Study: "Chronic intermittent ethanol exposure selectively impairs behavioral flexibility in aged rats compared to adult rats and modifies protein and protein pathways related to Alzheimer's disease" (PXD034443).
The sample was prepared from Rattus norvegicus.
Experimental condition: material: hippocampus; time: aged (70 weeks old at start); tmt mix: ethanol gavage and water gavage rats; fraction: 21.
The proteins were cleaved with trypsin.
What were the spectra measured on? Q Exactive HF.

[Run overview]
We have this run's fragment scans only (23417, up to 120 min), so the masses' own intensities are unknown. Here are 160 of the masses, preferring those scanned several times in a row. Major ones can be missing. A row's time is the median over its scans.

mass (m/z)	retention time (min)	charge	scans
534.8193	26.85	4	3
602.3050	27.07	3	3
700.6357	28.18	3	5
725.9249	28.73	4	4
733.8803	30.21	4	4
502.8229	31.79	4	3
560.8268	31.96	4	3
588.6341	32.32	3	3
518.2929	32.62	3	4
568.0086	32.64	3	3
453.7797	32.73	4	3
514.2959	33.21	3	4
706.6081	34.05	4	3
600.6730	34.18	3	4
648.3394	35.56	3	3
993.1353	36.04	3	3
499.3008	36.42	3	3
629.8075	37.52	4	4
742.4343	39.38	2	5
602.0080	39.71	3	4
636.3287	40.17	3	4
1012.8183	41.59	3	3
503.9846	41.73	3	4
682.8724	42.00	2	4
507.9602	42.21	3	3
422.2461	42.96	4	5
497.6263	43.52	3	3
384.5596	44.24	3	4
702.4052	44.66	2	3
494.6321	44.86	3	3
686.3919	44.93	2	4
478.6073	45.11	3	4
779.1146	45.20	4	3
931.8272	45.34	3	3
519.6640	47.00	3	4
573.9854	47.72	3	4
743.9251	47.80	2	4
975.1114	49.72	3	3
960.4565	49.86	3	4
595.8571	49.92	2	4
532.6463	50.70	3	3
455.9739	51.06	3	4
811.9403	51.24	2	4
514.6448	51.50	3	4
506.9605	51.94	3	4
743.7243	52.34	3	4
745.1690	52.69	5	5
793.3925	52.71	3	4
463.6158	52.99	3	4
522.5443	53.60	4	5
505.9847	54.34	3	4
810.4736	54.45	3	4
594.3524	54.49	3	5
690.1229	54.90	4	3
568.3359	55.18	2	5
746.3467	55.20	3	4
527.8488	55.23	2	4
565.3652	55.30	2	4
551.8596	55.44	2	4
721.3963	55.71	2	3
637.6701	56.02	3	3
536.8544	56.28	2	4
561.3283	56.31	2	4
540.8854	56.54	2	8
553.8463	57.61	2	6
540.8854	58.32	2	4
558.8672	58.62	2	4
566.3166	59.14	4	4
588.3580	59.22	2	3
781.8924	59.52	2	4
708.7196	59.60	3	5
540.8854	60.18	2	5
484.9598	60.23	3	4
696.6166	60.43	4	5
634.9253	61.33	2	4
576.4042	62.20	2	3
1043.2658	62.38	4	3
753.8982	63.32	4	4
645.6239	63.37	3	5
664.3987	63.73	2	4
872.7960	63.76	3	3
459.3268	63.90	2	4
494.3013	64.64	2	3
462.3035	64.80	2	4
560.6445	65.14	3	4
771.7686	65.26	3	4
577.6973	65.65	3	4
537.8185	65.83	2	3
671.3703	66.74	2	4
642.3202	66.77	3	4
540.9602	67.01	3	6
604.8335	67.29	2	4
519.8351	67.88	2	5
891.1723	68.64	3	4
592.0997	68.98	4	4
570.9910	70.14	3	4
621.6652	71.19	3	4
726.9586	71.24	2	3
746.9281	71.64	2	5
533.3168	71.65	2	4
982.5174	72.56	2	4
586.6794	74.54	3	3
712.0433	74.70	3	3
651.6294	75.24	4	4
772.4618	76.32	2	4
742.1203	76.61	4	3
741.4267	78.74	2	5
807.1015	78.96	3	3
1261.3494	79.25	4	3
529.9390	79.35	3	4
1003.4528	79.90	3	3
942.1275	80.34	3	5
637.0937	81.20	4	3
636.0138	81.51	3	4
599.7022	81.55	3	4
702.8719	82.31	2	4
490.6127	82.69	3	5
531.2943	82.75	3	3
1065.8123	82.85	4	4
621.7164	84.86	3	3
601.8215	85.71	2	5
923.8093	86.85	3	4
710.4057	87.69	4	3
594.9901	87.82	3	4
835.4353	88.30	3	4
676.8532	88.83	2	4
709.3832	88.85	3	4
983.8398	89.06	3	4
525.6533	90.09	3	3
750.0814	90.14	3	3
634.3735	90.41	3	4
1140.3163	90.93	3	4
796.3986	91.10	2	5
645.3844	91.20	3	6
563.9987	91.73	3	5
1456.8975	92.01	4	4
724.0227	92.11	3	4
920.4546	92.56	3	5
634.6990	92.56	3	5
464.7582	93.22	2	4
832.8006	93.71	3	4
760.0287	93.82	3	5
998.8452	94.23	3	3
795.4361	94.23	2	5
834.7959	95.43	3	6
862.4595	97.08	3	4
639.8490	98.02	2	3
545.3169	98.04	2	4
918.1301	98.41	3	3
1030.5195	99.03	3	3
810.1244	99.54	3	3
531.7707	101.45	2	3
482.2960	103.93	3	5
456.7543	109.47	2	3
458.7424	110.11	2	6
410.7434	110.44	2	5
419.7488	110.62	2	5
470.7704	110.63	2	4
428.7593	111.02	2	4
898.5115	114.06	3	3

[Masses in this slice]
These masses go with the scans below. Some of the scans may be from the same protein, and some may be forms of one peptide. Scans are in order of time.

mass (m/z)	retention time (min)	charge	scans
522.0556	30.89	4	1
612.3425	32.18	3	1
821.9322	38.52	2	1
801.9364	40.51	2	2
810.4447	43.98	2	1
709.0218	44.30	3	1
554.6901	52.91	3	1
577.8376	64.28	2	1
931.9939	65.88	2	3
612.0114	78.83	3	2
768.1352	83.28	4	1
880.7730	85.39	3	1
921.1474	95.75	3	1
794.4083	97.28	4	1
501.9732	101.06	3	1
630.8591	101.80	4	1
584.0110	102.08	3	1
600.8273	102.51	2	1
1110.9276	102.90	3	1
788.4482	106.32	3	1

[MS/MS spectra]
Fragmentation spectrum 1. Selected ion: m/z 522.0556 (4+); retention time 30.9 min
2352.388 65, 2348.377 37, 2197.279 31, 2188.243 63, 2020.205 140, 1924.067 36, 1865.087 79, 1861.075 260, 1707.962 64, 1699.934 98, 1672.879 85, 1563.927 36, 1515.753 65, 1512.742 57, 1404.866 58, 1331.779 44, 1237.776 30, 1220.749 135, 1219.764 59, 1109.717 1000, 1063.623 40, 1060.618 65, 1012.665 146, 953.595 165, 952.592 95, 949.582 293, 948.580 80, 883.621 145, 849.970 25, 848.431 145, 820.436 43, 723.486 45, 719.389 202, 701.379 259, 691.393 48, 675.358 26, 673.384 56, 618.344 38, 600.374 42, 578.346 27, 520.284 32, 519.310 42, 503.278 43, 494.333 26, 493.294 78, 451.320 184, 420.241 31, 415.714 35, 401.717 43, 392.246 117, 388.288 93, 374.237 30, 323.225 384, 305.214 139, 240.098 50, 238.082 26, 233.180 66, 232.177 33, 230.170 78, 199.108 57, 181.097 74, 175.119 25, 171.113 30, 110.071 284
Identified fragments: [(451.320, "y1 +K(+304.21)"), (883.621, "y2 +K(+304.21)"), (1012.665, "y3 +E"), (1109.717, "y4 +P"), (1237.776, "y5 +Q"), (392.246, "b1 +(+304.21)-S"), (618.344, "b3 +EP"), (719.389, "b4 +T"), (848.431, "b5 +E"), (1219.764, "y5-H2O"), (1220.749, "y5-NH3"), (503.278, "b2-H2O"), (701.379, "b4-H2O"), (493.294, "a2"), (691.393, "a4"), (820.436, "a5"), (171.113, "internal PT-CO"), (181.097, "internal PT-H2O"), (199.108, "internal PT"), (305.214, "cleaved tag")]
Shortlist:
- (+304.21)-SEPTEQPEK(+304.21)K(+304.21)	very high, 99%

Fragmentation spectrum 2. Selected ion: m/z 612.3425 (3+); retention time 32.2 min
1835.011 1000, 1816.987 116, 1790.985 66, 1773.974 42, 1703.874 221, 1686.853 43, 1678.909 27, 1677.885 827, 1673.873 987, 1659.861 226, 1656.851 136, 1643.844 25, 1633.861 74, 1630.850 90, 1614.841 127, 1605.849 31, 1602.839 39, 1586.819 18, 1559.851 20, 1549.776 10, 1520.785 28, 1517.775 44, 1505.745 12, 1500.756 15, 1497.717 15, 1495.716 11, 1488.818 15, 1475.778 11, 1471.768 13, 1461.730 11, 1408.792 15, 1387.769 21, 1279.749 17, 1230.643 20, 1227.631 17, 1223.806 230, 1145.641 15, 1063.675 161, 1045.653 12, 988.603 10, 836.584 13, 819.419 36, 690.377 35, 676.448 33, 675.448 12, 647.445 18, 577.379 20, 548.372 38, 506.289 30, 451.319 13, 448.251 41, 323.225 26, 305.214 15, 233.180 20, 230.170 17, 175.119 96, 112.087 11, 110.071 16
Identified fragments: [(175.119, "y1 +R"), (448.251, "y4 +TAT"), (690.377, "y6 +LE"), (819.419, "y7 +E"), (1145.641, "b4"), (1387.769, "b6 +LE"), (1488.818, "b7 +T"), (1559.851, "b8 +A"), (988.603, "a3"), (1835.011, "parent"), (112.087, "Imm-R-NH3"), (305.214, "cleaved tag")]
Shortlist:
- (+304.21)-K(+304.21)QEELETATR with a sodium ion in place of a proton (+21.982 Da) (unlocalised)	low, 40%
- something unlisted	low, 60%

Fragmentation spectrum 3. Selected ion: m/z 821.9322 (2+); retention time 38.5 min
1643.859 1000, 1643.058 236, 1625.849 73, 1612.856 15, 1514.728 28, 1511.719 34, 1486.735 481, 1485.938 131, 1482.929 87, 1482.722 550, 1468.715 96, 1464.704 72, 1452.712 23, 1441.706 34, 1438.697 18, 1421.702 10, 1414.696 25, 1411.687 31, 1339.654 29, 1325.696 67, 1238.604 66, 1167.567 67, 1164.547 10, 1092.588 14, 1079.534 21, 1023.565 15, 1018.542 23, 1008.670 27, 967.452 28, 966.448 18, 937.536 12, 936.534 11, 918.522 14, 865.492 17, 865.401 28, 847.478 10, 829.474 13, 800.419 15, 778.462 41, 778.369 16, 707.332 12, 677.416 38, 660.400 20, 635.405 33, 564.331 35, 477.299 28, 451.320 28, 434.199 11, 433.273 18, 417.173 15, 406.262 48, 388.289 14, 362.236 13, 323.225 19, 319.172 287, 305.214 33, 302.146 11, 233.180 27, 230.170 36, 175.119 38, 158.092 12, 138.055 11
Identified fragments: [(175.119, "y1 +R"), (319.172, "y3 +GS"), (434.199, "y4 +D"), (707.332, "y7 +SSV"), (778.369, "y8 +A"), (865.401, "y9 +S"), (966.448, "y10 +T"), (1079.534, "y11 +L"), (406.262, "b1 +(+304.21)-T"), (477.299, "b2 +A"), (564.331, "b3 +S"), (677.416, "b4 +L"), (778.462, "b5 +T"), (865.492, "b6 +S"), (936.534, "b7 +A"), (1023.565, "b8 +S"), (158.092, "y1-NH3"), (302.146, "y3-NH3"), (417.173, "y4-NH3"), (847.478, "b6-H2O"), (918.522, "b7-H2O"), (1092.588, "b9-H2O"), (305.214, "cleaved tag"), (937.536, "b7 iso1")]
Shortlist:
- (+304.21)-TASLTSASSVDGSR	very high, 99%

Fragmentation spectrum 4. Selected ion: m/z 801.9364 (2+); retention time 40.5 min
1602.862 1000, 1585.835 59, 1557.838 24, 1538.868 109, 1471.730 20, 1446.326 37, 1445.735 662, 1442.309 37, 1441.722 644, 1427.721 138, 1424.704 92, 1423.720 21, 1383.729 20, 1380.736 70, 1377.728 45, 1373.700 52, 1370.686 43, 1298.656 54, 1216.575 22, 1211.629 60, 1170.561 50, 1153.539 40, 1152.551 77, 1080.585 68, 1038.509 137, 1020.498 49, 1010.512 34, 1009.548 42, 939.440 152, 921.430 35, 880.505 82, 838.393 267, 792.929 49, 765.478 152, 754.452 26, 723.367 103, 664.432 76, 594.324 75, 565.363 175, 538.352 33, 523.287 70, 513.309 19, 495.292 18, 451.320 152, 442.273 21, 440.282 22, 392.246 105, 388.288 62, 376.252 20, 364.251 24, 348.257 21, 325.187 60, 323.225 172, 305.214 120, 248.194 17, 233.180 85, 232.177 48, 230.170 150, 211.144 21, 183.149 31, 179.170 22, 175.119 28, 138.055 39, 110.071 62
Identified fragments: [(451.320, "y1 +K(+304.21)"), (565.363, "y2 +N"), (664.432, "y3 +V"), (765.478, "y4 +T"), (880.505, "y5 +D"), (1009.548, "y6 +E"), (1080.585, "y7 +A"), (1211.629, "y8 +M"), (392.246, "b1 +(+304.21)-S"), (523.287, "b2 +M"), (594.324, "b3 +A"), (723.367, "b4 +E"), (838.393, "b5 +D"), (939.440, "b6 +T"), (1038.509, "b7 +V"), (1152.551, "b8 +N"), (921.430, "b6-H2O"), (1020.498, "b7-H2O"), (364.251, "a1"), (495.292, "a2"), (1010.512, "a7"), (792.929, "parent-H2O++"), (1602.862, "parent"), (305.214, "cleaved tag")]
Shortlist:
- (+304.21)-SMAEDTVNK(+304.21)	very high, 99%

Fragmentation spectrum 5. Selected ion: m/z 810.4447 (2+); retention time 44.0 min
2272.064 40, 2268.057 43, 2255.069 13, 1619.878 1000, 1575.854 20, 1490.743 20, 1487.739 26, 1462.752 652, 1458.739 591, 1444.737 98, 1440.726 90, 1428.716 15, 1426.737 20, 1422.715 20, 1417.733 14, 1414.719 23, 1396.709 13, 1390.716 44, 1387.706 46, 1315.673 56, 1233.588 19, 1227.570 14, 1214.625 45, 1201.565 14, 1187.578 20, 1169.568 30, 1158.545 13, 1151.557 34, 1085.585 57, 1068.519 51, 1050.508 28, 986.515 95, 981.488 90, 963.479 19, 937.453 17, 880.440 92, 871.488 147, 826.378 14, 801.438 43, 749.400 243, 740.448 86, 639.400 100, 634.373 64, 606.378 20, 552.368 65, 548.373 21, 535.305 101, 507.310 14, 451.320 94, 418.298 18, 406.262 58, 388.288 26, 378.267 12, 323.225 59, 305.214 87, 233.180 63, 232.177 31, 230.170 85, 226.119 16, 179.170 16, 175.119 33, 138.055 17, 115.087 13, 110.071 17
Identified fragments: [(451.320, "y1 +K(+304.21)"), (552.368, "y2 +T"), (639.400, "y3 +S"), (740.448, "y4 +T"), (871.488, "y5 +M"), (986.515, "y6 +D"), (1085.585, "y7 +V"), (1214.625, "y8 +E"), (406.262, "b1 +(+304.21)-T"), (535.305, "b2 +E"), (634.373, "b3 +V"), (749.400, "b4 +D"), (880.440, "b5 +M"), (981.488, "b6 +T"), (1068.519, "b7 +S"), (1169.568, "b8 +T"), (963.479, "b6-H2O"), (1050.508, "b7-H2O"), (1151.557, "b8-H2O"), (378.267, "a1"), (507.310, "a2"), (606.378, "a3"), (801.438, "parent-H2O++"), (1619.878, "parent"), (305.214, "cleaved tag")]
Shortlist:
- (+304.21)-TEVDMTSTK(+304.21)	very high, 99%

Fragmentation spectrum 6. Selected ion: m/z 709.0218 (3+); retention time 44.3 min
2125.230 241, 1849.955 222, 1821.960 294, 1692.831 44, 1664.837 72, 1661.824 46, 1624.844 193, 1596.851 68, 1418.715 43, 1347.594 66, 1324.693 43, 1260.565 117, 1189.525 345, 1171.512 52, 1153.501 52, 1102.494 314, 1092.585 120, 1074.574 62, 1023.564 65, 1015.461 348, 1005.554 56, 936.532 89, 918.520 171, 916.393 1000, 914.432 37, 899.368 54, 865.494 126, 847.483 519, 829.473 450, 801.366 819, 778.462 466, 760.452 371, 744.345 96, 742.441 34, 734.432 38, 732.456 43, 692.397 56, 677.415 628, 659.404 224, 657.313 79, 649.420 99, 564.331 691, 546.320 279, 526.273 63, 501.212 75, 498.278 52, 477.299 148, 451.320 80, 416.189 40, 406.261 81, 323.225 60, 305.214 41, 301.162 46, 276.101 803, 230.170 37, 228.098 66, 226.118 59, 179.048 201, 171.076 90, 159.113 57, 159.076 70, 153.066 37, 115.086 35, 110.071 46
Relative to scan 3, the neutral mass is about 482.19 Da heavier. Shared peaks include that scan's b1, b2, b3, b4, b5, b6, b7 and b8. Shifted by that mass: that scan's y1 to 657.313 (y5 here), y3 to 801.366 (y7 here), y4 to 916.393 (y8 here), y7 to 1189.525 (y11 here), y8 to 1260.565 (y12 here).
Identified fragments: [(179.048, "y1 +C(+57.02)"), (276.101, "y2 +P"), (501.212, "y4 +PQ"), (657.313, "y5 +R"), (744.345, "y6 +S"), (801.366, "y7 +G"), (916.393, "y8 +D"), (1015.461, "y9 +V"), (1102.494, "y10 +S"), (1189.525, "y11 +S"), (1260.565, "y12 +A"), (1347.594, "y13 +S"), (406.261, "b1 +(+304.21)-T"), (477.299, "b2 +A"), (564.331, "b3 +S"), (677.415, "b4 +L"), (778.462, "b5 +T"), (865.494, "b6 +S"), (936.532, "b7 +A"), (1023.564, "b8 +S"), (1324.693, "b11 +SVD"), (1624.844, "b14 +GSR"), (1849.955, "b16 +PQ"), (899.368, "y8-NH3"), (1171.512, "y11-H2O"), (546.320, "b3-H2O"), (659.404, "b4-H2O"), (760.452, "b5-H2O"), (847.483, "b6-H2O"), (918.520, "b7-H2O"), (1005.554, "b8-H2O"), (1092.585, "b9-H2O"), (649.420, "a4"), (1596.851, "a14"), (1821.960, "a16"), (159.076, "internal AS"), (226.118, "internal PQ"), (301.162, "internal GSR"), (416.189, "internal DGSR"), (305.214, "cleaved tag")]
Shortlist:
- (+304.21)-TASLTSASSVDGSRPQPC(+57.02)	very high, 99%

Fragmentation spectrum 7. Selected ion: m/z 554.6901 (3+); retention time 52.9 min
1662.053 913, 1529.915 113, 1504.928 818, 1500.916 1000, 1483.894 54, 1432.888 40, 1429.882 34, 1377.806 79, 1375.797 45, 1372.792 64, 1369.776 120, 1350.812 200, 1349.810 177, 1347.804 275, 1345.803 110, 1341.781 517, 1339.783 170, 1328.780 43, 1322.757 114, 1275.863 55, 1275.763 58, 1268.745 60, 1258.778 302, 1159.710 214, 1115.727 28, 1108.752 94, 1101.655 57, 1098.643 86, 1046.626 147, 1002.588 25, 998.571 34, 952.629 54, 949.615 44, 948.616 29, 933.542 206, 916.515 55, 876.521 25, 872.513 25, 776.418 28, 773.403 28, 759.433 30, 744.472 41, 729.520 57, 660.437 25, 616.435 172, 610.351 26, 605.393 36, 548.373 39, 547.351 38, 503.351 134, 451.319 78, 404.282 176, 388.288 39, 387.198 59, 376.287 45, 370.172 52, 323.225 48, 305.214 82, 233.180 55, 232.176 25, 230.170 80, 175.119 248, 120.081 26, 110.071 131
Identified fragments: [(175.119, "y1 +R"), (387.198, "y3 +PD"), (876.521, "y5 +GK(+304.21)"), (933.542, "y6 +G"), (1046.626, "y7 +I"), (1159.710, "y8 +L"), (1258.778, "y9 +V"), (404.282, "b1 +(+304.21)-V"), (503.351, "b2 +V"), (616.435, "b3 +L"), (729.520, "b4 +I"), (1275.863, "b7 +GGK(+304.21)"), (744.472, "b9++ +PD"), (370.172, "y3-NH3"), (916.515, "y6-NH3"), (376.287, "a1"), (1662.053, "parent"), (547.351, "internal GGK(+304.21)"), (660.437, "internal IGGK(+304.21)"), (305.214, "cleaved tag")]
Shortlist:
- (+304.21)-VVLIGGK(+304.21)PDR	very high, 99%

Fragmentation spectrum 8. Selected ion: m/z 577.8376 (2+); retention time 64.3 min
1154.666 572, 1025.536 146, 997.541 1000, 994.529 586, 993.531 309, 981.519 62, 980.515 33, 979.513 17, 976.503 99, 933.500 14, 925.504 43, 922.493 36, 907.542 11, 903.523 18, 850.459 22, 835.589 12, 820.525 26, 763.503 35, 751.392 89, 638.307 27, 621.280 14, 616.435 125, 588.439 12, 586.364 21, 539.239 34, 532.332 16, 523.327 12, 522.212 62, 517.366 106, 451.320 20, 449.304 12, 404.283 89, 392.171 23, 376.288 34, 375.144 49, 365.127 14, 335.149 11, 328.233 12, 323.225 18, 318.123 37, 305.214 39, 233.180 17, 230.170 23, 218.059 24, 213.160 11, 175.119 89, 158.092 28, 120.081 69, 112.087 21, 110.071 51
Identified fragments: [(175.119, "y1 +R"), (335.149, "y2 +C(+57.02)"), (392.171, "y3 +G"), (539.239, "y4 +F"), (638.307, "y5 +V"), (751.392, "y6 +L"), (404.283, "b1 +(+304.21)-V"), (517.366, "b2 +L"), (616.435, "b3 +V"), (763.503, "b4 +F"), (820.525, "b5 +G"), (158.092, "y1-NH3"), (318.123, "y2-NH3"), (375.144, "y3-NH3"), (522.212, "y4-NH3"), (621.280, "y5-NH3"), (376.288, "a1"), (588.439, "a3"), (1154.666, "parent"), (365.127, "internal FGC(+57.02)"), (112.087, "Imm-R-NH3"), (120.081, "Imm-F"), (305.214, "cleaved tag")]
Shortlist:
- (+304.21)-VLVFGC(+57.02)R	very high, 99%

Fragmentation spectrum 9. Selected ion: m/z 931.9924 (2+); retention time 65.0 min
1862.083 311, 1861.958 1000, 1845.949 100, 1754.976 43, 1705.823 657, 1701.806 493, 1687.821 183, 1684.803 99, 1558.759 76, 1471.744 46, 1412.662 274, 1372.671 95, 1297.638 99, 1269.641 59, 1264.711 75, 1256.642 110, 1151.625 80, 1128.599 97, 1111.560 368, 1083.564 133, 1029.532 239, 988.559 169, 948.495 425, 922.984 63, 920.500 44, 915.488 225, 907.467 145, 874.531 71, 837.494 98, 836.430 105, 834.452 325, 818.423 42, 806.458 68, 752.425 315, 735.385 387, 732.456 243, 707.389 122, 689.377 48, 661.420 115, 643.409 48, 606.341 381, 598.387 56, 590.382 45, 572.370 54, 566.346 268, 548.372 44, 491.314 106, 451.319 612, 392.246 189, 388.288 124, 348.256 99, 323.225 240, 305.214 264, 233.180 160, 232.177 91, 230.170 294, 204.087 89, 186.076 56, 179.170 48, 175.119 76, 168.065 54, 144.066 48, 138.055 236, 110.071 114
Identified fragments: [(451.319, "y1 +K(+304.21)"), (566.346, "y2 +D"), (752.425, "y3 +W"), (915.488, "y4 +Y"), (1029.532, "y5 +N"), (1128.599, "y6 +V"), (1372.671, "y8 +DE"), (1471.744, "y9 +V"), (392.246, "b1 +(+304.21)-S"), (491.314, "b2 +V"), (606.341, "b3 +D"), (735.385, "b4 +E"), (834.452, "b5 +V"), (948.495, "b6 +N"), (1111.560, "b7 +Y"), (1297.638, "b8 +W"), (1412.662, "b9 +D"), (707.389, "a4"), (806.458, "a5"), (920.500, "a6"), (1083.564, "a7"), (1269.641, "a8"), (922.984, "parent-H2O++"), (305.214, "cleaved tag")]
Shortlist:
- (+304.21)-SVDEVNYWDK(+304.21)	very high, 99%

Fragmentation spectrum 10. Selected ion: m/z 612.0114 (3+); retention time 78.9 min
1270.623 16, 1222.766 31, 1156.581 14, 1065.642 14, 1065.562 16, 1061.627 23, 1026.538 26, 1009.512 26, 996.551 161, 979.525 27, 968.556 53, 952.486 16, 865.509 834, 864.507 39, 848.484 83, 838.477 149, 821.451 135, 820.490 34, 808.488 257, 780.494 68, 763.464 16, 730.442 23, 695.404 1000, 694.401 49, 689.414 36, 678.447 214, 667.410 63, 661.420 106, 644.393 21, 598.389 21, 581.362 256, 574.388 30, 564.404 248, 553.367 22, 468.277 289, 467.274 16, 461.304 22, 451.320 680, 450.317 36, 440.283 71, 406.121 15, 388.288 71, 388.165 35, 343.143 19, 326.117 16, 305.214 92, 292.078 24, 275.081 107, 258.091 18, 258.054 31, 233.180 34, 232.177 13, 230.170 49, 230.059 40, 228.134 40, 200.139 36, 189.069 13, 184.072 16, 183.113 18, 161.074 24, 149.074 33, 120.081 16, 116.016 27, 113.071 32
Identified fragments: [(451.320, "y1 +K(+304.21)"), (564.404, "y2 +L"), (678.447, "y3 +N"), (838.477, "y4 +C(+57.02)"), (1026.538, "y6 +GM"), (468.277, "b1 +(+304.21)-Y"), (581.362, "b2 +L"), (695.404, "b3 +N"), (808.488, "b4 +L"), (865.509, "b5 +G"), (996.551, "b6 +M"), (1156.581, "b7 +C(+57.02)"), (1270.623, "b8 +N"), (661.420, "y3-NH3"), (821.451, "y4-NH3"), (952.486, "y5-NH3"), (1009.512, "y6-NH3"), (848.484, "b5-NH3"), (979.525, "b6-NH3"), (440.283, "a1"), (553.367, "a2"), (667.410, "a3"), (780.494, "a4"), (968.556, "a6"), (161.074, "internal GM-CO"), (189.069, "internal GM"), (200.139, "internal LN-CO"), (228.134, "internal LN"), (275.081, "internal C(+57.02)N"), (292.078, "internal MC(+57.02)"), (388.165, "internal C(+57.02)NL"), (406.121, "internal MC(+57.02)N"), (305.214, "cleaved tag")]
Shortlist:
- (+304.21)-YLNLGMC(+57.02)NLK(+304.21)	high, 90%
- (+304.21)-YLNLGMC(+57.02)NIK(+304.21)	very low, 10%
Leucine and isoleucine cannot be told apart here.

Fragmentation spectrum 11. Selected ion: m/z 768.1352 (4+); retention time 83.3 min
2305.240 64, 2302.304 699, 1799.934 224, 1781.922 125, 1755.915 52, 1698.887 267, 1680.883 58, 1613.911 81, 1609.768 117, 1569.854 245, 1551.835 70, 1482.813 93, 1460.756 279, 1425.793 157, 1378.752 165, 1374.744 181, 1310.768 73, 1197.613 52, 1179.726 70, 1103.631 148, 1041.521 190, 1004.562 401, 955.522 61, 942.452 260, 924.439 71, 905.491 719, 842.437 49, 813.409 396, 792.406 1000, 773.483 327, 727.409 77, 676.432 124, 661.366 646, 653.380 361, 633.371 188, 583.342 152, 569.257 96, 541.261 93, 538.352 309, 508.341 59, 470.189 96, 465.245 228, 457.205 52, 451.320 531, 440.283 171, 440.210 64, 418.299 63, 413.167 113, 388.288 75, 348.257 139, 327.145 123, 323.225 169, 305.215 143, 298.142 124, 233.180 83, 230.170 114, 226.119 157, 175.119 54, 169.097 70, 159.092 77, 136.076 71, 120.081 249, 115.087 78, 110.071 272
Identified fragments: [(451.320, "y1 +K(+304.21)"), (538.352, "y2 +S"), (653.380, "y3 +N(+0.98)"), (813.409, "y4 +C(+57.02)"), (942.452, "y5 +E"), (1041.521, "y6 +V"), (1197.613, "y8 +GV"), (1609.768, "y12"), (465.245, "b1 +(+304.21)-C(+57.02)"), (661.366, "b3 +PV"), (792.406, "b4 +M"), (905.491, "b5 +L"), (1004.562, "b6 +V"), (1103.631, "b7 +V"), (1460.756, "b11"), (924.439, "y5-H2O"), (633.371, "a3"), (169.097, "internal AP"), (298.142, "internal PAE"), (413.167, "internal PAED"), (470.189, "internal PAEDG"), (569.257, "internal PAEDGV"), (305.215, "cleaved tag")]
Shortlist:
- (+304.21)-C(+57.02)PVMLVVGDNAPAEDGVVEC(+57.02)N(+0.98)SK(+304.21)	very high, 99%

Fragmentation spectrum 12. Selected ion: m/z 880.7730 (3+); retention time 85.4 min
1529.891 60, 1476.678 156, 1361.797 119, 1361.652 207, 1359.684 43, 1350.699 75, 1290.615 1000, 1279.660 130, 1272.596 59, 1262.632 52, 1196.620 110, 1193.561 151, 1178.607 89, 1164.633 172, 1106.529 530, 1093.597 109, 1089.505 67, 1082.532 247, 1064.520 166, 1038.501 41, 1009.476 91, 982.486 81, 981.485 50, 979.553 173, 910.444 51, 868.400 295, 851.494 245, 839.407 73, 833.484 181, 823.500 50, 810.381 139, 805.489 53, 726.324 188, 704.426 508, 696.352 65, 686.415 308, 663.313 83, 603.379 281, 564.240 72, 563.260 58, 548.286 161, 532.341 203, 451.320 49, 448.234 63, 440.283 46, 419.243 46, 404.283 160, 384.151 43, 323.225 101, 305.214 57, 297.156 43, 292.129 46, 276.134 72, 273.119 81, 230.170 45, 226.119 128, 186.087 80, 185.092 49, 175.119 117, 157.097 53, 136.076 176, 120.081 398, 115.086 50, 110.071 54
Identified fragments: [(175.119, "y1 +R"), (419.243, "y3 +ML"), (548.286, "y4 +E"), (663.313, "y5 +D"), (810.381, "y6 +F"), (1009.476, "y8 +QA"), (1106.529, "y9 +P"), (1193.561, "y10 +S"), (1290.615, "y11 +P"), (1361.652, "y12 +A"), (1476.678, "y13 +D"), (404.283, "b1 +(+304.21)-V"), (532.341, "b2 +Q"), (603.379, "b3 +A"), (704.426, "b4 +T"), (851.494, "b5 +F"), (979.553, "b6 +Q"), (1093.597, "b7 +N"), (1164.633, "b8 +A"), (1279.660, "b9 +D"), (1350.699, "b10 +A"), (1089.505, "y9-NH3"), (1272.596, "y11-H2O"), (686.415, "b4-H2O"), (833.484, "b5-H2O"), (1262.632, "b9-NH3"), (823.500, "a5"), (157.097, "internal PS-CO"), (185.092, "internal PS"), (186.087, "internal NA"), (226.119, "internal PQ"), (276.134, "internal FQ"), (297.156, "internal PQA"), (120.081, "Imm-F"), (305.214, "cleaved tag")]
Shortlist:
- (+304.21)-VQATFQNADAPSPQAFDEMLR	very high, 99%

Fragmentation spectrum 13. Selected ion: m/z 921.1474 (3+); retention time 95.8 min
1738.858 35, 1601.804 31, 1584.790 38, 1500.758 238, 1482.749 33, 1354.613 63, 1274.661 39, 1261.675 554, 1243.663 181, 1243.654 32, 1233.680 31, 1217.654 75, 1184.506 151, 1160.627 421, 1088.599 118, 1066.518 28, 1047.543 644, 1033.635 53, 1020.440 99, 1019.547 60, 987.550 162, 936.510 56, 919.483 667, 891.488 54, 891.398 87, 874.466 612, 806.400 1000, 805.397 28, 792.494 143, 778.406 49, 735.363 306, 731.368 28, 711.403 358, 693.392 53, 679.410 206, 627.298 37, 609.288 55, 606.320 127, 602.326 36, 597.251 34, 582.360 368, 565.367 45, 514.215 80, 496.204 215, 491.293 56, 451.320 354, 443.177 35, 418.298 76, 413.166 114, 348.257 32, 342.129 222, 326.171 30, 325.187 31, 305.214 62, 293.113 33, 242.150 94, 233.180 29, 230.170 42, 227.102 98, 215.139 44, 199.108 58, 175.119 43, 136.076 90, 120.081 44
Identified fragments: [(451.320, "y1 +K(+304.21)"), (582.360, "y2 +M"), (711.403, "y3 +E"), (874.466, "y4 +Y"), (987.550, "y5 +L"), (1088.599, "y6 +T"), (1274.661, "y8 +DA"), (1500.758, "y10 +PE"), (1601.804, "y11 +T"), (491.293, "b1 +(+304.21)-W"), (606.320, "b2 +D"), (735.363, "b3 +E"), (806.400, "b4 +A"), (919.483, "b5 +L"), (1047.543, "b6 +Q"), (1160.627, "b7 +L"), (1261.675, "b8 +T"), (693.392, "y3-H2O"), (1482.749, "y10-H2O"), (1243.663, "b8-H2O"), (1584.790, "b11-H2O"), (778.406, "a4"), (891.488, "a5"), (1019.547, "a6"), (1233.680, "a8"), (199.108, "internal TP"), (215.139, "internal LT"), (227.102, "internal PE"), (242.150, "internal LQ"), (293.113, "internal YE"), (342.129, "internal PED"), (413.166, "internal PEDA"), (443.177, "internal TPED"), (514.215, "internal PEDAT"), (627.298, "internal PEDATL"), (136.076, "Imm-Y"), (305.214, "cleaved tag")]
Shortlist:
- (+304.21)-WDEALQLTPEDATLYEMK(+304.21)	very high, 99%
Likely interfering peptide: (+304.21)-IFNIQLEDEGLYEC(+57.02)EAENIR (3+, m/z 920.46): y1 175.119, b2 565.367, y5 602.326, b3 679.410, y6 731.368, b4 792.494, y7 891.398, y8 1020.440, b6 1033.635

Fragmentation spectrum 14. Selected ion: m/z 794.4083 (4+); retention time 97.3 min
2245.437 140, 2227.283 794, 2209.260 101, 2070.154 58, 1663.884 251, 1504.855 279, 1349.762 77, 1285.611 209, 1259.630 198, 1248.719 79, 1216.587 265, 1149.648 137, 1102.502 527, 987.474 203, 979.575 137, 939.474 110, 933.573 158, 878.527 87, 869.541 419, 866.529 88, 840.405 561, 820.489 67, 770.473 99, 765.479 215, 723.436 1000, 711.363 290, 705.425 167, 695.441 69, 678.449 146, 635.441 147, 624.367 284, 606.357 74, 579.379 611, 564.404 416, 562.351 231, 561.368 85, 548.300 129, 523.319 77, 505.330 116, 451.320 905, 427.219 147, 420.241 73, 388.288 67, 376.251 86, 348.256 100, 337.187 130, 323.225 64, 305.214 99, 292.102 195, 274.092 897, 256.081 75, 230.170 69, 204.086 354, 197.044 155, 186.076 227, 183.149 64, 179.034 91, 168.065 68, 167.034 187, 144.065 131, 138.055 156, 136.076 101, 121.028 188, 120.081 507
Identified fragments: [(451.320, "y1 +K(+304.21)"), (564.404, "y2 +L"), (635.441, "y3 +A"), (878.527, "y5 +EN"), (979.575, "y6 +T"), (1504.855, "y11"), (376.251, "b1 +(+304.21)-A"), (523.319, "b2 +F"), (624.367, "b3 +T"), (723.436, "b4 +V"), (820.489, "b5 +P"), (933.573, "b6 +I"), (1149.648, "b8 +TD"), (1248.719, "b9 +V"), (1349.762, "b10 +T"), (1663.884, "b13 +ENA"), (606.357, "b3-H2O"), (705.425, "b4-H2O"), (348.256, "a1"), (695.441, "a4"), (138.055, "HexNAc fragment"), (144.065, "HexNAc fragment"), (168.065, "HexNAc-2H2O"), (186.076, "HexNAc-H2O"), (204.086, "HexNAc"), (274.092, "NeuAc-H2O"), (292.102, "NeuAc"), (2227.283, "Y0"), (427.219, "internal PITD"), (120.081, "Imm-F"), (305.214, "cleaved tag")]
Shortlist:
- (+304.21)-AFTVPITDVTENALK(+304.21), carrying O-linked sugar of composition HexNAc1Hex1NeuAc2 (+947.323 Da) at an undetermined site	high, 90%

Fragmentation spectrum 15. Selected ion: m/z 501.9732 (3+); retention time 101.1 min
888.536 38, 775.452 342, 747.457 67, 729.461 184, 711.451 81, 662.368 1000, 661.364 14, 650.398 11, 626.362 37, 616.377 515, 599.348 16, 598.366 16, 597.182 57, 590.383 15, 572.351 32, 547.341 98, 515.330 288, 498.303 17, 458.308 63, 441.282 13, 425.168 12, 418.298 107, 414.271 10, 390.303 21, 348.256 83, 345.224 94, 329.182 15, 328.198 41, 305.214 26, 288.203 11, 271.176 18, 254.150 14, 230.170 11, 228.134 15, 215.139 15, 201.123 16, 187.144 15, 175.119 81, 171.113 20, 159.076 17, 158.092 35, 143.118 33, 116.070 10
Identified fragments: [(175.119, "y1 +R"), (288.203, "y2 +L"), (345.224, "y3 +G"), (458.308, "y4 +L"), (515.330, "y5 +G"), (616.377, "y6 +T"), (729.461, "y7 +L"), (418.298, "b1 +(+304.21)-L"), (547.341, "b2 +E"), (662.368, "b3 +D"), (775.452, "b4 +I"), (888.536, "b5 +L"), (158.092, "y1-NH3"), (271.176, "y2-NH3"), (328.198, "y3-NH3"), (441.282, "y4-NH3"), (498.303, "y5-NH3"), (598.366, "y6-H2O"), (599.348, "y6-NH3"), (711.451, "y7-H2O"), (390.303, "a1"), (747.457, "a4"), (143.118, "internal GL-CO"), (159.076, "internal TG"), (171.113, "internal GL"), (187.144, "internal LT-CO"), (215.139, "internal LT"), (228.134, "internal GLG"), (329.182, "internal TGLG"), (305.214, "cleaved tag")]
Shortlist:
- (+304.21)-LEDILTGLGLR	very high, 99%

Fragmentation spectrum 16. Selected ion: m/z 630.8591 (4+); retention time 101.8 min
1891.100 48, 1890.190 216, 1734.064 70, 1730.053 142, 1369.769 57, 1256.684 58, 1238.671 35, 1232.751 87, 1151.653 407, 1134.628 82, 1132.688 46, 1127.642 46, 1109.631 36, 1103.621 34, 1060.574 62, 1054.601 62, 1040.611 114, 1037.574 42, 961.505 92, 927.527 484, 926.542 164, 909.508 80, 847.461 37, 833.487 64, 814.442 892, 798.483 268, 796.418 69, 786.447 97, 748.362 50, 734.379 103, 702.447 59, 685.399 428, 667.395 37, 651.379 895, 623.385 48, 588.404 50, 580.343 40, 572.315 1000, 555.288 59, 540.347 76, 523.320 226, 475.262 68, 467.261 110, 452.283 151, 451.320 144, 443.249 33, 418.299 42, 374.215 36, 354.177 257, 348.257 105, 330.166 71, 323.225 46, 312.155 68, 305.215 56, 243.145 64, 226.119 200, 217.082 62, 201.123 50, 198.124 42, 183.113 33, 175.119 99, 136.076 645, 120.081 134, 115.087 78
Identified fragments: [(175.119, "y1 +R"), (374.215, "y3 +AQ"), (475.262, "y4 +T"), (572.315, "y5 +P"), (685.399, "y6 +L"), (798.483, "y7 +I"), (926.542, "y8 +Q"), (1054.601, "y9 +Q"), (1151.653, "y10 +P"), (452.283, "b1 +(+304.21)-F"), (523.320, "b2 +A"), (651.379, "b3 +Q"), (814.442, "b4 +Y"), (927.527, "b5 +L"), (1040.611, "b6 +I"), (1127.642, "b7 +S"), (1256.684, "b8 +E"), (1369.769, "b9 +L"), (555.288, "y5-NH3"), (667.395, "y6-H2O"), (1037.574, "y9-NH3"), (1134.628, "y10-NH3"), (909.508, "b5-H2O"), (1109.631, "b7-H2O"), (1238.671, "b8-H2O"), (623.385, "a3"), (786.447, "a4"), (183.113, "internal IS-H2O"), (198.124, "internal PQ-CO"), (201.123, "internal IS"), (217.082, "internal SE"), (226.119, "internal PQ"), (312.155, "internal ISE-H2O"), (330.166, "internal ISE"), (354.177, "internal PQQ"), (443.249, "internal LISE"), (467.261, "internal LPQQ"), (580.343, "internal PQQIL"), (120.081, "Imm-F"), (136.076, "Imm-Y"), (305.215, "cleaved tag")]
Shortlist:
- (+304.21)-FAQYLISELPQQILPTAQR	very high, 99%

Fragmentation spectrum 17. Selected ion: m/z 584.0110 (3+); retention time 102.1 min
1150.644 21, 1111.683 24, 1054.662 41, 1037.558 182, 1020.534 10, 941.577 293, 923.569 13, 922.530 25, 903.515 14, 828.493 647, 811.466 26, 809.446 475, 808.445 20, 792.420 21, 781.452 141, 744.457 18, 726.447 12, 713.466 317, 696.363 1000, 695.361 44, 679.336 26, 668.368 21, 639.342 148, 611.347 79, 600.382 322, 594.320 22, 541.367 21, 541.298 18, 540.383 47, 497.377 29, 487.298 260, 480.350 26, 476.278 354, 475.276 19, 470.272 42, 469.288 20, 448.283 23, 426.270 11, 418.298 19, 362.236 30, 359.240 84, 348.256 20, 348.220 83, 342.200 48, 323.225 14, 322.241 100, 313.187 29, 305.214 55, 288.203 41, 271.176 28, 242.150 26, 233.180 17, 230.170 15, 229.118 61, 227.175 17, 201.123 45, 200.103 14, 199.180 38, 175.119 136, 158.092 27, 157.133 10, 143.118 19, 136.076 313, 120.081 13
Identified fragments: [(175.119, "y1 +R"), (288.203, "y2 +L"), (359.240, "y3 +A"), (487.298, "y4 +Q"), (600.382, "y5 +I"), (713.466, "y6 +L"), (828.493, "y7 +D"), (941.577, "y8 +L"), (1054.662, "y9 +L"), (1111.683, "y10 +G"), (362.236, "b1 +(+304.21)-G"), (476.278, "b2 +N"), (639.342, "b3 +Y"), (696.363, "b4 +G"), (809.446, "b5 +L"), (922.530, "b6 +L"), (1037.558, "b7 +D"), (1150.644, "b8 +L"), (158.092, "y1-NH3"), (271.176, "y2-NH3"), (469.288, "y4-H2O"), (470.272, "y4-NH3"), (811.466, "y7-NH3"), (923.569, "y8-H2O"), (679.336, "b4-NH3"), (792.420, "b5-NH3"), (1020.534, "b7-NH3"), (448.283, "a2"), (611.347, "a3"), (668.368, "a4"), (781.452, "a5"), (199.180, "internal LL-CO"), (200.103, "internal QA"), (201.123, "internal LD-CO"), (227.175, "internal LL"), (229.118, "internal LD"), (242.150, "internal IQ"), (313.187, "internal IQA"), (342.200, "internal LLD"), (426.270, "internal LIQA"), (136.076, "Imm-Y"), (305.214, "cleaved tag")]
Shortlist:
- (+304.21)-GNYGLLDLIQALR	very high, 99%

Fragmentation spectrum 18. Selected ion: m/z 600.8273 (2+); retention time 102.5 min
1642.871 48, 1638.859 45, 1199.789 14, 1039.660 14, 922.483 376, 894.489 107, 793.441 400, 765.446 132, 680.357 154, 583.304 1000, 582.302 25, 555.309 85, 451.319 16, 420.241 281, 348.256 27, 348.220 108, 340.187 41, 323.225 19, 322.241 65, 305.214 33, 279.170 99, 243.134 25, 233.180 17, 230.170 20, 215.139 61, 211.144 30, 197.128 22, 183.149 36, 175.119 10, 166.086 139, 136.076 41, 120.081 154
Identified fragments: [(166.086, "y1 +F"), (279.170, "y2 +L"), (420.241, "b1 +(+304.21)-D"), (583.304, "b2 +Y"), (680.357, "b3 +P"), (793.441, "b4 +L"), (922.483, "b5 +E"), (555.309, "a2"), (765.446, "a4"), (894.489, "a5"), (183.149, "internal PL-CO"), (211.144, "internal PL"), (215.139, "internal LE-CO"), (243.134, "internal LE"), (340.187, "internal PLE"), (120.081, "Imm-F"), (136.076, "Imm-Y"), (305.214, "cleaved tag")]
Shortlist:
- (+304.21)-DYPLELF	very high, 99%

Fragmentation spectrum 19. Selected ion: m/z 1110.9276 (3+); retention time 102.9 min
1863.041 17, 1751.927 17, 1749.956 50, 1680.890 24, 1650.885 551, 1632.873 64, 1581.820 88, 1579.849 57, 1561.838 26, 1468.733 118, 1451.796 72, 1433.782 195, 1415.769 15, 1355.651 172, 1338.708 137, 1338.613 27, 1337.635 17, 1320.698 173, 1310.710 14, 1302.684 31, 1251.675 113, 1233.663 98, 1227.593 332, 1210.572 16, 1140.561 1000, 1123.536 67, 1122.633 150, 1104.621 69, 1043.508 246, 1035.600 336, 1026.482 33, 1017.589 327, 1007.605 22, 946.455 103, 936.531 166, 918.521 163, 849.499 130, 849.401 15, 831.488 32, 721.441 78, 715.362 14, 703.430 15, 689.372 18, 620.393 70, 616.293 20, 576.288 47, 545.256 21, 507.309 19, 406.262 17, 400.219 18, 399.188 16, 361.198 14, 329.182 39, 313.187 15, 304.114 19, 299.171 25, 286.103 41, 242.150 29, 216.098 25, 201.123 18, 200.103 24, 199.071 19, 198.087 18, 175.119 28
Identified fragments: [(175.119, "y1 +R"), (361.198, "y2 +W"), (576.288, "y4 +SQ"), (689.372, "y5 +I"), (849.401, "y6 +C(+57.02)"), (946.455, "y7 +P"), (1043.508, "y8 +P"), (1140.561, "y9 +P"), (1227.593, "y10 +S"), (1355.651, "y11 +Q"), (1468.733, "y12 +L"), (1581.820, "y13 +L"), (1680.890, "y14 +V"), (1751.927, "y15 +A"), (406.262, "b1 +(+304.21)-T"), (507.309, "b2 +T"), (620.393, "b3 +L"), (721.441, "b4 +T"), (849.499, "b5 +Q"), (936.531, "b6 +S"), (1035.600, "b7 +V"), (1122.633, "b8 +S"), (1251.675, "b9 +E"), (1338.708, "b10 +S"), (1451.796, "b11 +L"), (1579.849, "b12 +Q"), (1650.885, "b13 +A"), (1749.956, "b14 +V"), (1863.041, "b15 +L"), (1026.482, "y8-NH3"), (1123.536, "y9-NH3"), (1210.572, "y10-NH3"), (1337.635, "y11-H2O"), (1338.613, "y11-NH3"), (703.430, "b4-H2O"), (831.488, "b5-H2O"), (918.521, "b6-H2O"), (1017.589, "b7-H2O"), (1104.621, "b8-H2O"), (1233.663, "b9-H2O"), (1320.698, "b10-H2O"), (1433.782, "b11-H2O"), (1561.838, "b12-H2O"), (1632.873, "b13-H2O"), (1007.605, "a7"), (1310.710, "a10"), (198.087, "internal QS-H2O"), (200.103, "internal QA"), (201.123, "internal SL"), (216.098, "internal QS"), (242.150, "internal LQ"), (286.103, "internal SES-H2O"), (299.171, "internal QAV"), (304.114, "internal SES"), (313.187, "internal LQA"), (329.182, "internal SLQ"), (400.219, "internal SLQA")]
Shortlist:
- (+304.21)-TTLTQSVSESLQAVLLQSPPPC(+57.02)ISQWR	very high, 99%

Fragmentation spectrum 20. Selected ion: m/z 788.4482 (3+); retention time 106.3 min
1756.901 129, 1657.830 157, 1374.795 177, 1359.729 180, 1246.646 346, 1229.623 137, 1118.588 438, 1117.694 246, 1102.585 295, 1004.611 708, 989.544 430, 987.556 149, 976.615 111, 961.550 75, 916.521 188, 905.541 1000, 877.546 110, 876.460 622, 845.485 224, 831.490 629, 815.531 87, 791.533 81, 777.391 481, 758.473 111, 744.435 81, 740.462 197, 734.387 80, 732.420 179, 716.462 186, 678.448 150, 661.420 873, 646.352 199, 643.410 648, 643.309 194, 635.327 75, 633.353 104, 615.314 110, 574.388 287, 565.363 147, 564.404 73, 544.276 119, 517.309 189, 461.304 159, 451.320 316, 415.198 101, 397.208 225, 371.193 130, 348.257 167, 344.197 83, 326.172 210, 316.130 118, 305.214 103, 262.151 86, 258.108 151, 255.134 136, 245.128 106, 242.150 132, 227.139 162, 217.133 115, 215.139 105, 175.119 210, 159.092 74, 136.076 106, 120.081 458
Identified fragments: [(175.119, "y1 +R"), (517.309, "y4 +TLQ"), (646.352, "y5 +E"), (777.391, "y6 +M"), (876.460, "y7 +V"), (989.544, "y8 +I"), (1118.588, "y9 +E"), (1246.646, "y10 +Q"), (1359.729, "y11 +L"), (461.304, "b2 +(+304.21)-GV"), (574.388, "b3 +L"), (661.420, "b4 +S"), (758.473, "b5 +P"), (905.541, "b6 +F"), (1004.611, "b7 +V"), (1117.694, "b8 +L"), (1374.795, "b10 +QE"), (1229.623, "y10-NH3"), (615.314, "y10-NH3++"), (643.410, "b4-H2O"), (740.462, "b5-H2O"), (877.546, "a6"), (976.615, "a7"), (215.139, "internal TL"), (217.133, "internal PF-CO"), (242.150, "internal LQ"), (245.128, "internal PF"), (258.108, "internal QE"), (344.197, "internal PFV"), (371.193, "internal LQE"), (120.081, "Imm-F"), (305.214, "cleaved tag")]
Shortlist:
- (+304.21)-GVLSPFVLQEIVMETLQR	very high, 99%

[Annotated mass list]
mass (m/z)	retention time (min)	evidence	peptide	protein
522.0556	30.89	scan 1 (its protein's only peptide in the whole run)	(+304.21)-SEPTEQPEK(+304.21)K(+304.21)	Atl1 (rests on one peptide)
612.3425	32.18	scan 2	(+304.21)-K(+304.21)QEELETATR and a sodium ion in place of a proton (+21.982 Da), position not fixed by the fragments (only a guess)	Gpd2, if the peptide is right
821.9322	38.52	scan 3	(+304.21)-TASLTSASSVDGSR	Ndrg4
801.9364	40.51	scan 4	(+304.21)-SMAEDTVNK(+304.21)	Gpd2
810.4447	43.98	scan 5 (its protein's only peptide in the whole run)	(+304.21)-TEVDMTSTK(+304.21)	Lurap1 (rests on one peptide)
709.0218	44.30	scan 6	(+304.21)-TASLTSASSVDGSRPQPC(+57.02)	Ndrg4
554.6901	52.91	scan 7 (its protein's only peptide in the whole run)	(+304.21)-VVLIGGK(+304.21)PDR	Hnrnpk (rests on one peptide)
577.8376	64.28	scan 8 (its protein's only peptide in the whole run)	(+304.21)-VLVFGC(+57.02)R	Nos1 (rests on one peptide)
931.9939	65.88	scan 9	(+304.21)-SVDEVNYWDK(+304.21)	Bckdha
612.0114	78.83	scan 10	(+304.21)-YLNLGMC(+57.02)NLK(+304.21)	Lrrc4b (or a close relative)
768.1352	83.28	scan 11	(+304.21)-C(+57.02)PVMLVVGDNAPAEDGVVEC(+57.02)N(+0.98)SK(+304.21)	Ndrg4
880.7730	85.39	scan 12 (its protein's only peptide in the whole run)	(+304.21)-VQATFQNADAPSPQAFDEMLR	Fbxo31 (rests on one peptide)
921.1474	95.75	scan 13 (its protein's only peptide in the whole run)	(+304.21)-WDEALQLTPEDATLYEMK(+304.21)	Ttc33 (rests on one peptide)
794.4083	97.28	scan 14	(+304.21)-AFTVPITDVTENALK(+304.21) with O-linked sugar of composition HexNAc1Hex1NeuAc2 (+947.323 Da) (unlocalised)	Lrrc4b
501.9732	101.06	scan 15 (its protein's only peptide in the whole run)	(+304.21)-LEDILTGLGLR	Hdhd3 (rests on one peptide)
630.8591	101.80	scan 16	(+304.21)-FAQYLISELPQQILPTAQR	Zswim8
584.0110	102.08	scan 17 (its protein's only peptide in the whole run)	(+304.21)-GNYGLLDLIQALR	Nlgn1 (rests on one peptide)
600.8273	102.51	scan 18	(+304.21)-DYPLELF	Bckdha
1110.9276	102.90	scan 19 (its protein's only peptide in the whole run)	(+304.21)-TTLTQSVSESLQAVLLQSPPPC(+57.02)ISQWR	Cmpk2 (rests on one peptide)
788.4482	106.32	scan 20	(+304.21)-GVLSPFVLQEIVMETLQR	Zswim8

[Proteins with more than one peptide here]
- Scans 3, 6 and 11: 3 peptides of Protein NDRG4 (Ndrg4, Q9Z2L9). These scans cover residues 227-249 and 315-332 of its 352 residues.
- Scans 9 and 18: 2 peptides of 2-oxoisovalerate dehydrogenase subunit alpha, mitochondrial (Bckdha, P11960). These scans cover residues 164-170 and 343-352 of its 441 residues.
- Scans 10 and 14: 2 peptides of Leucine-rich repeat-containing protein 4B (Lrrc4b, P0CC10). These scans cover residues 213-222 and 550-564 of its 709 residues. 1 of the peptides could also come from a close relative.
- Scans 16 and 20: 2 peptides of Zinc finger, SWIM-type containing 8 (Zswim8, A0A8I6B124). These scans cover residues 235-253 and 1727-1744 of its 1839 residues.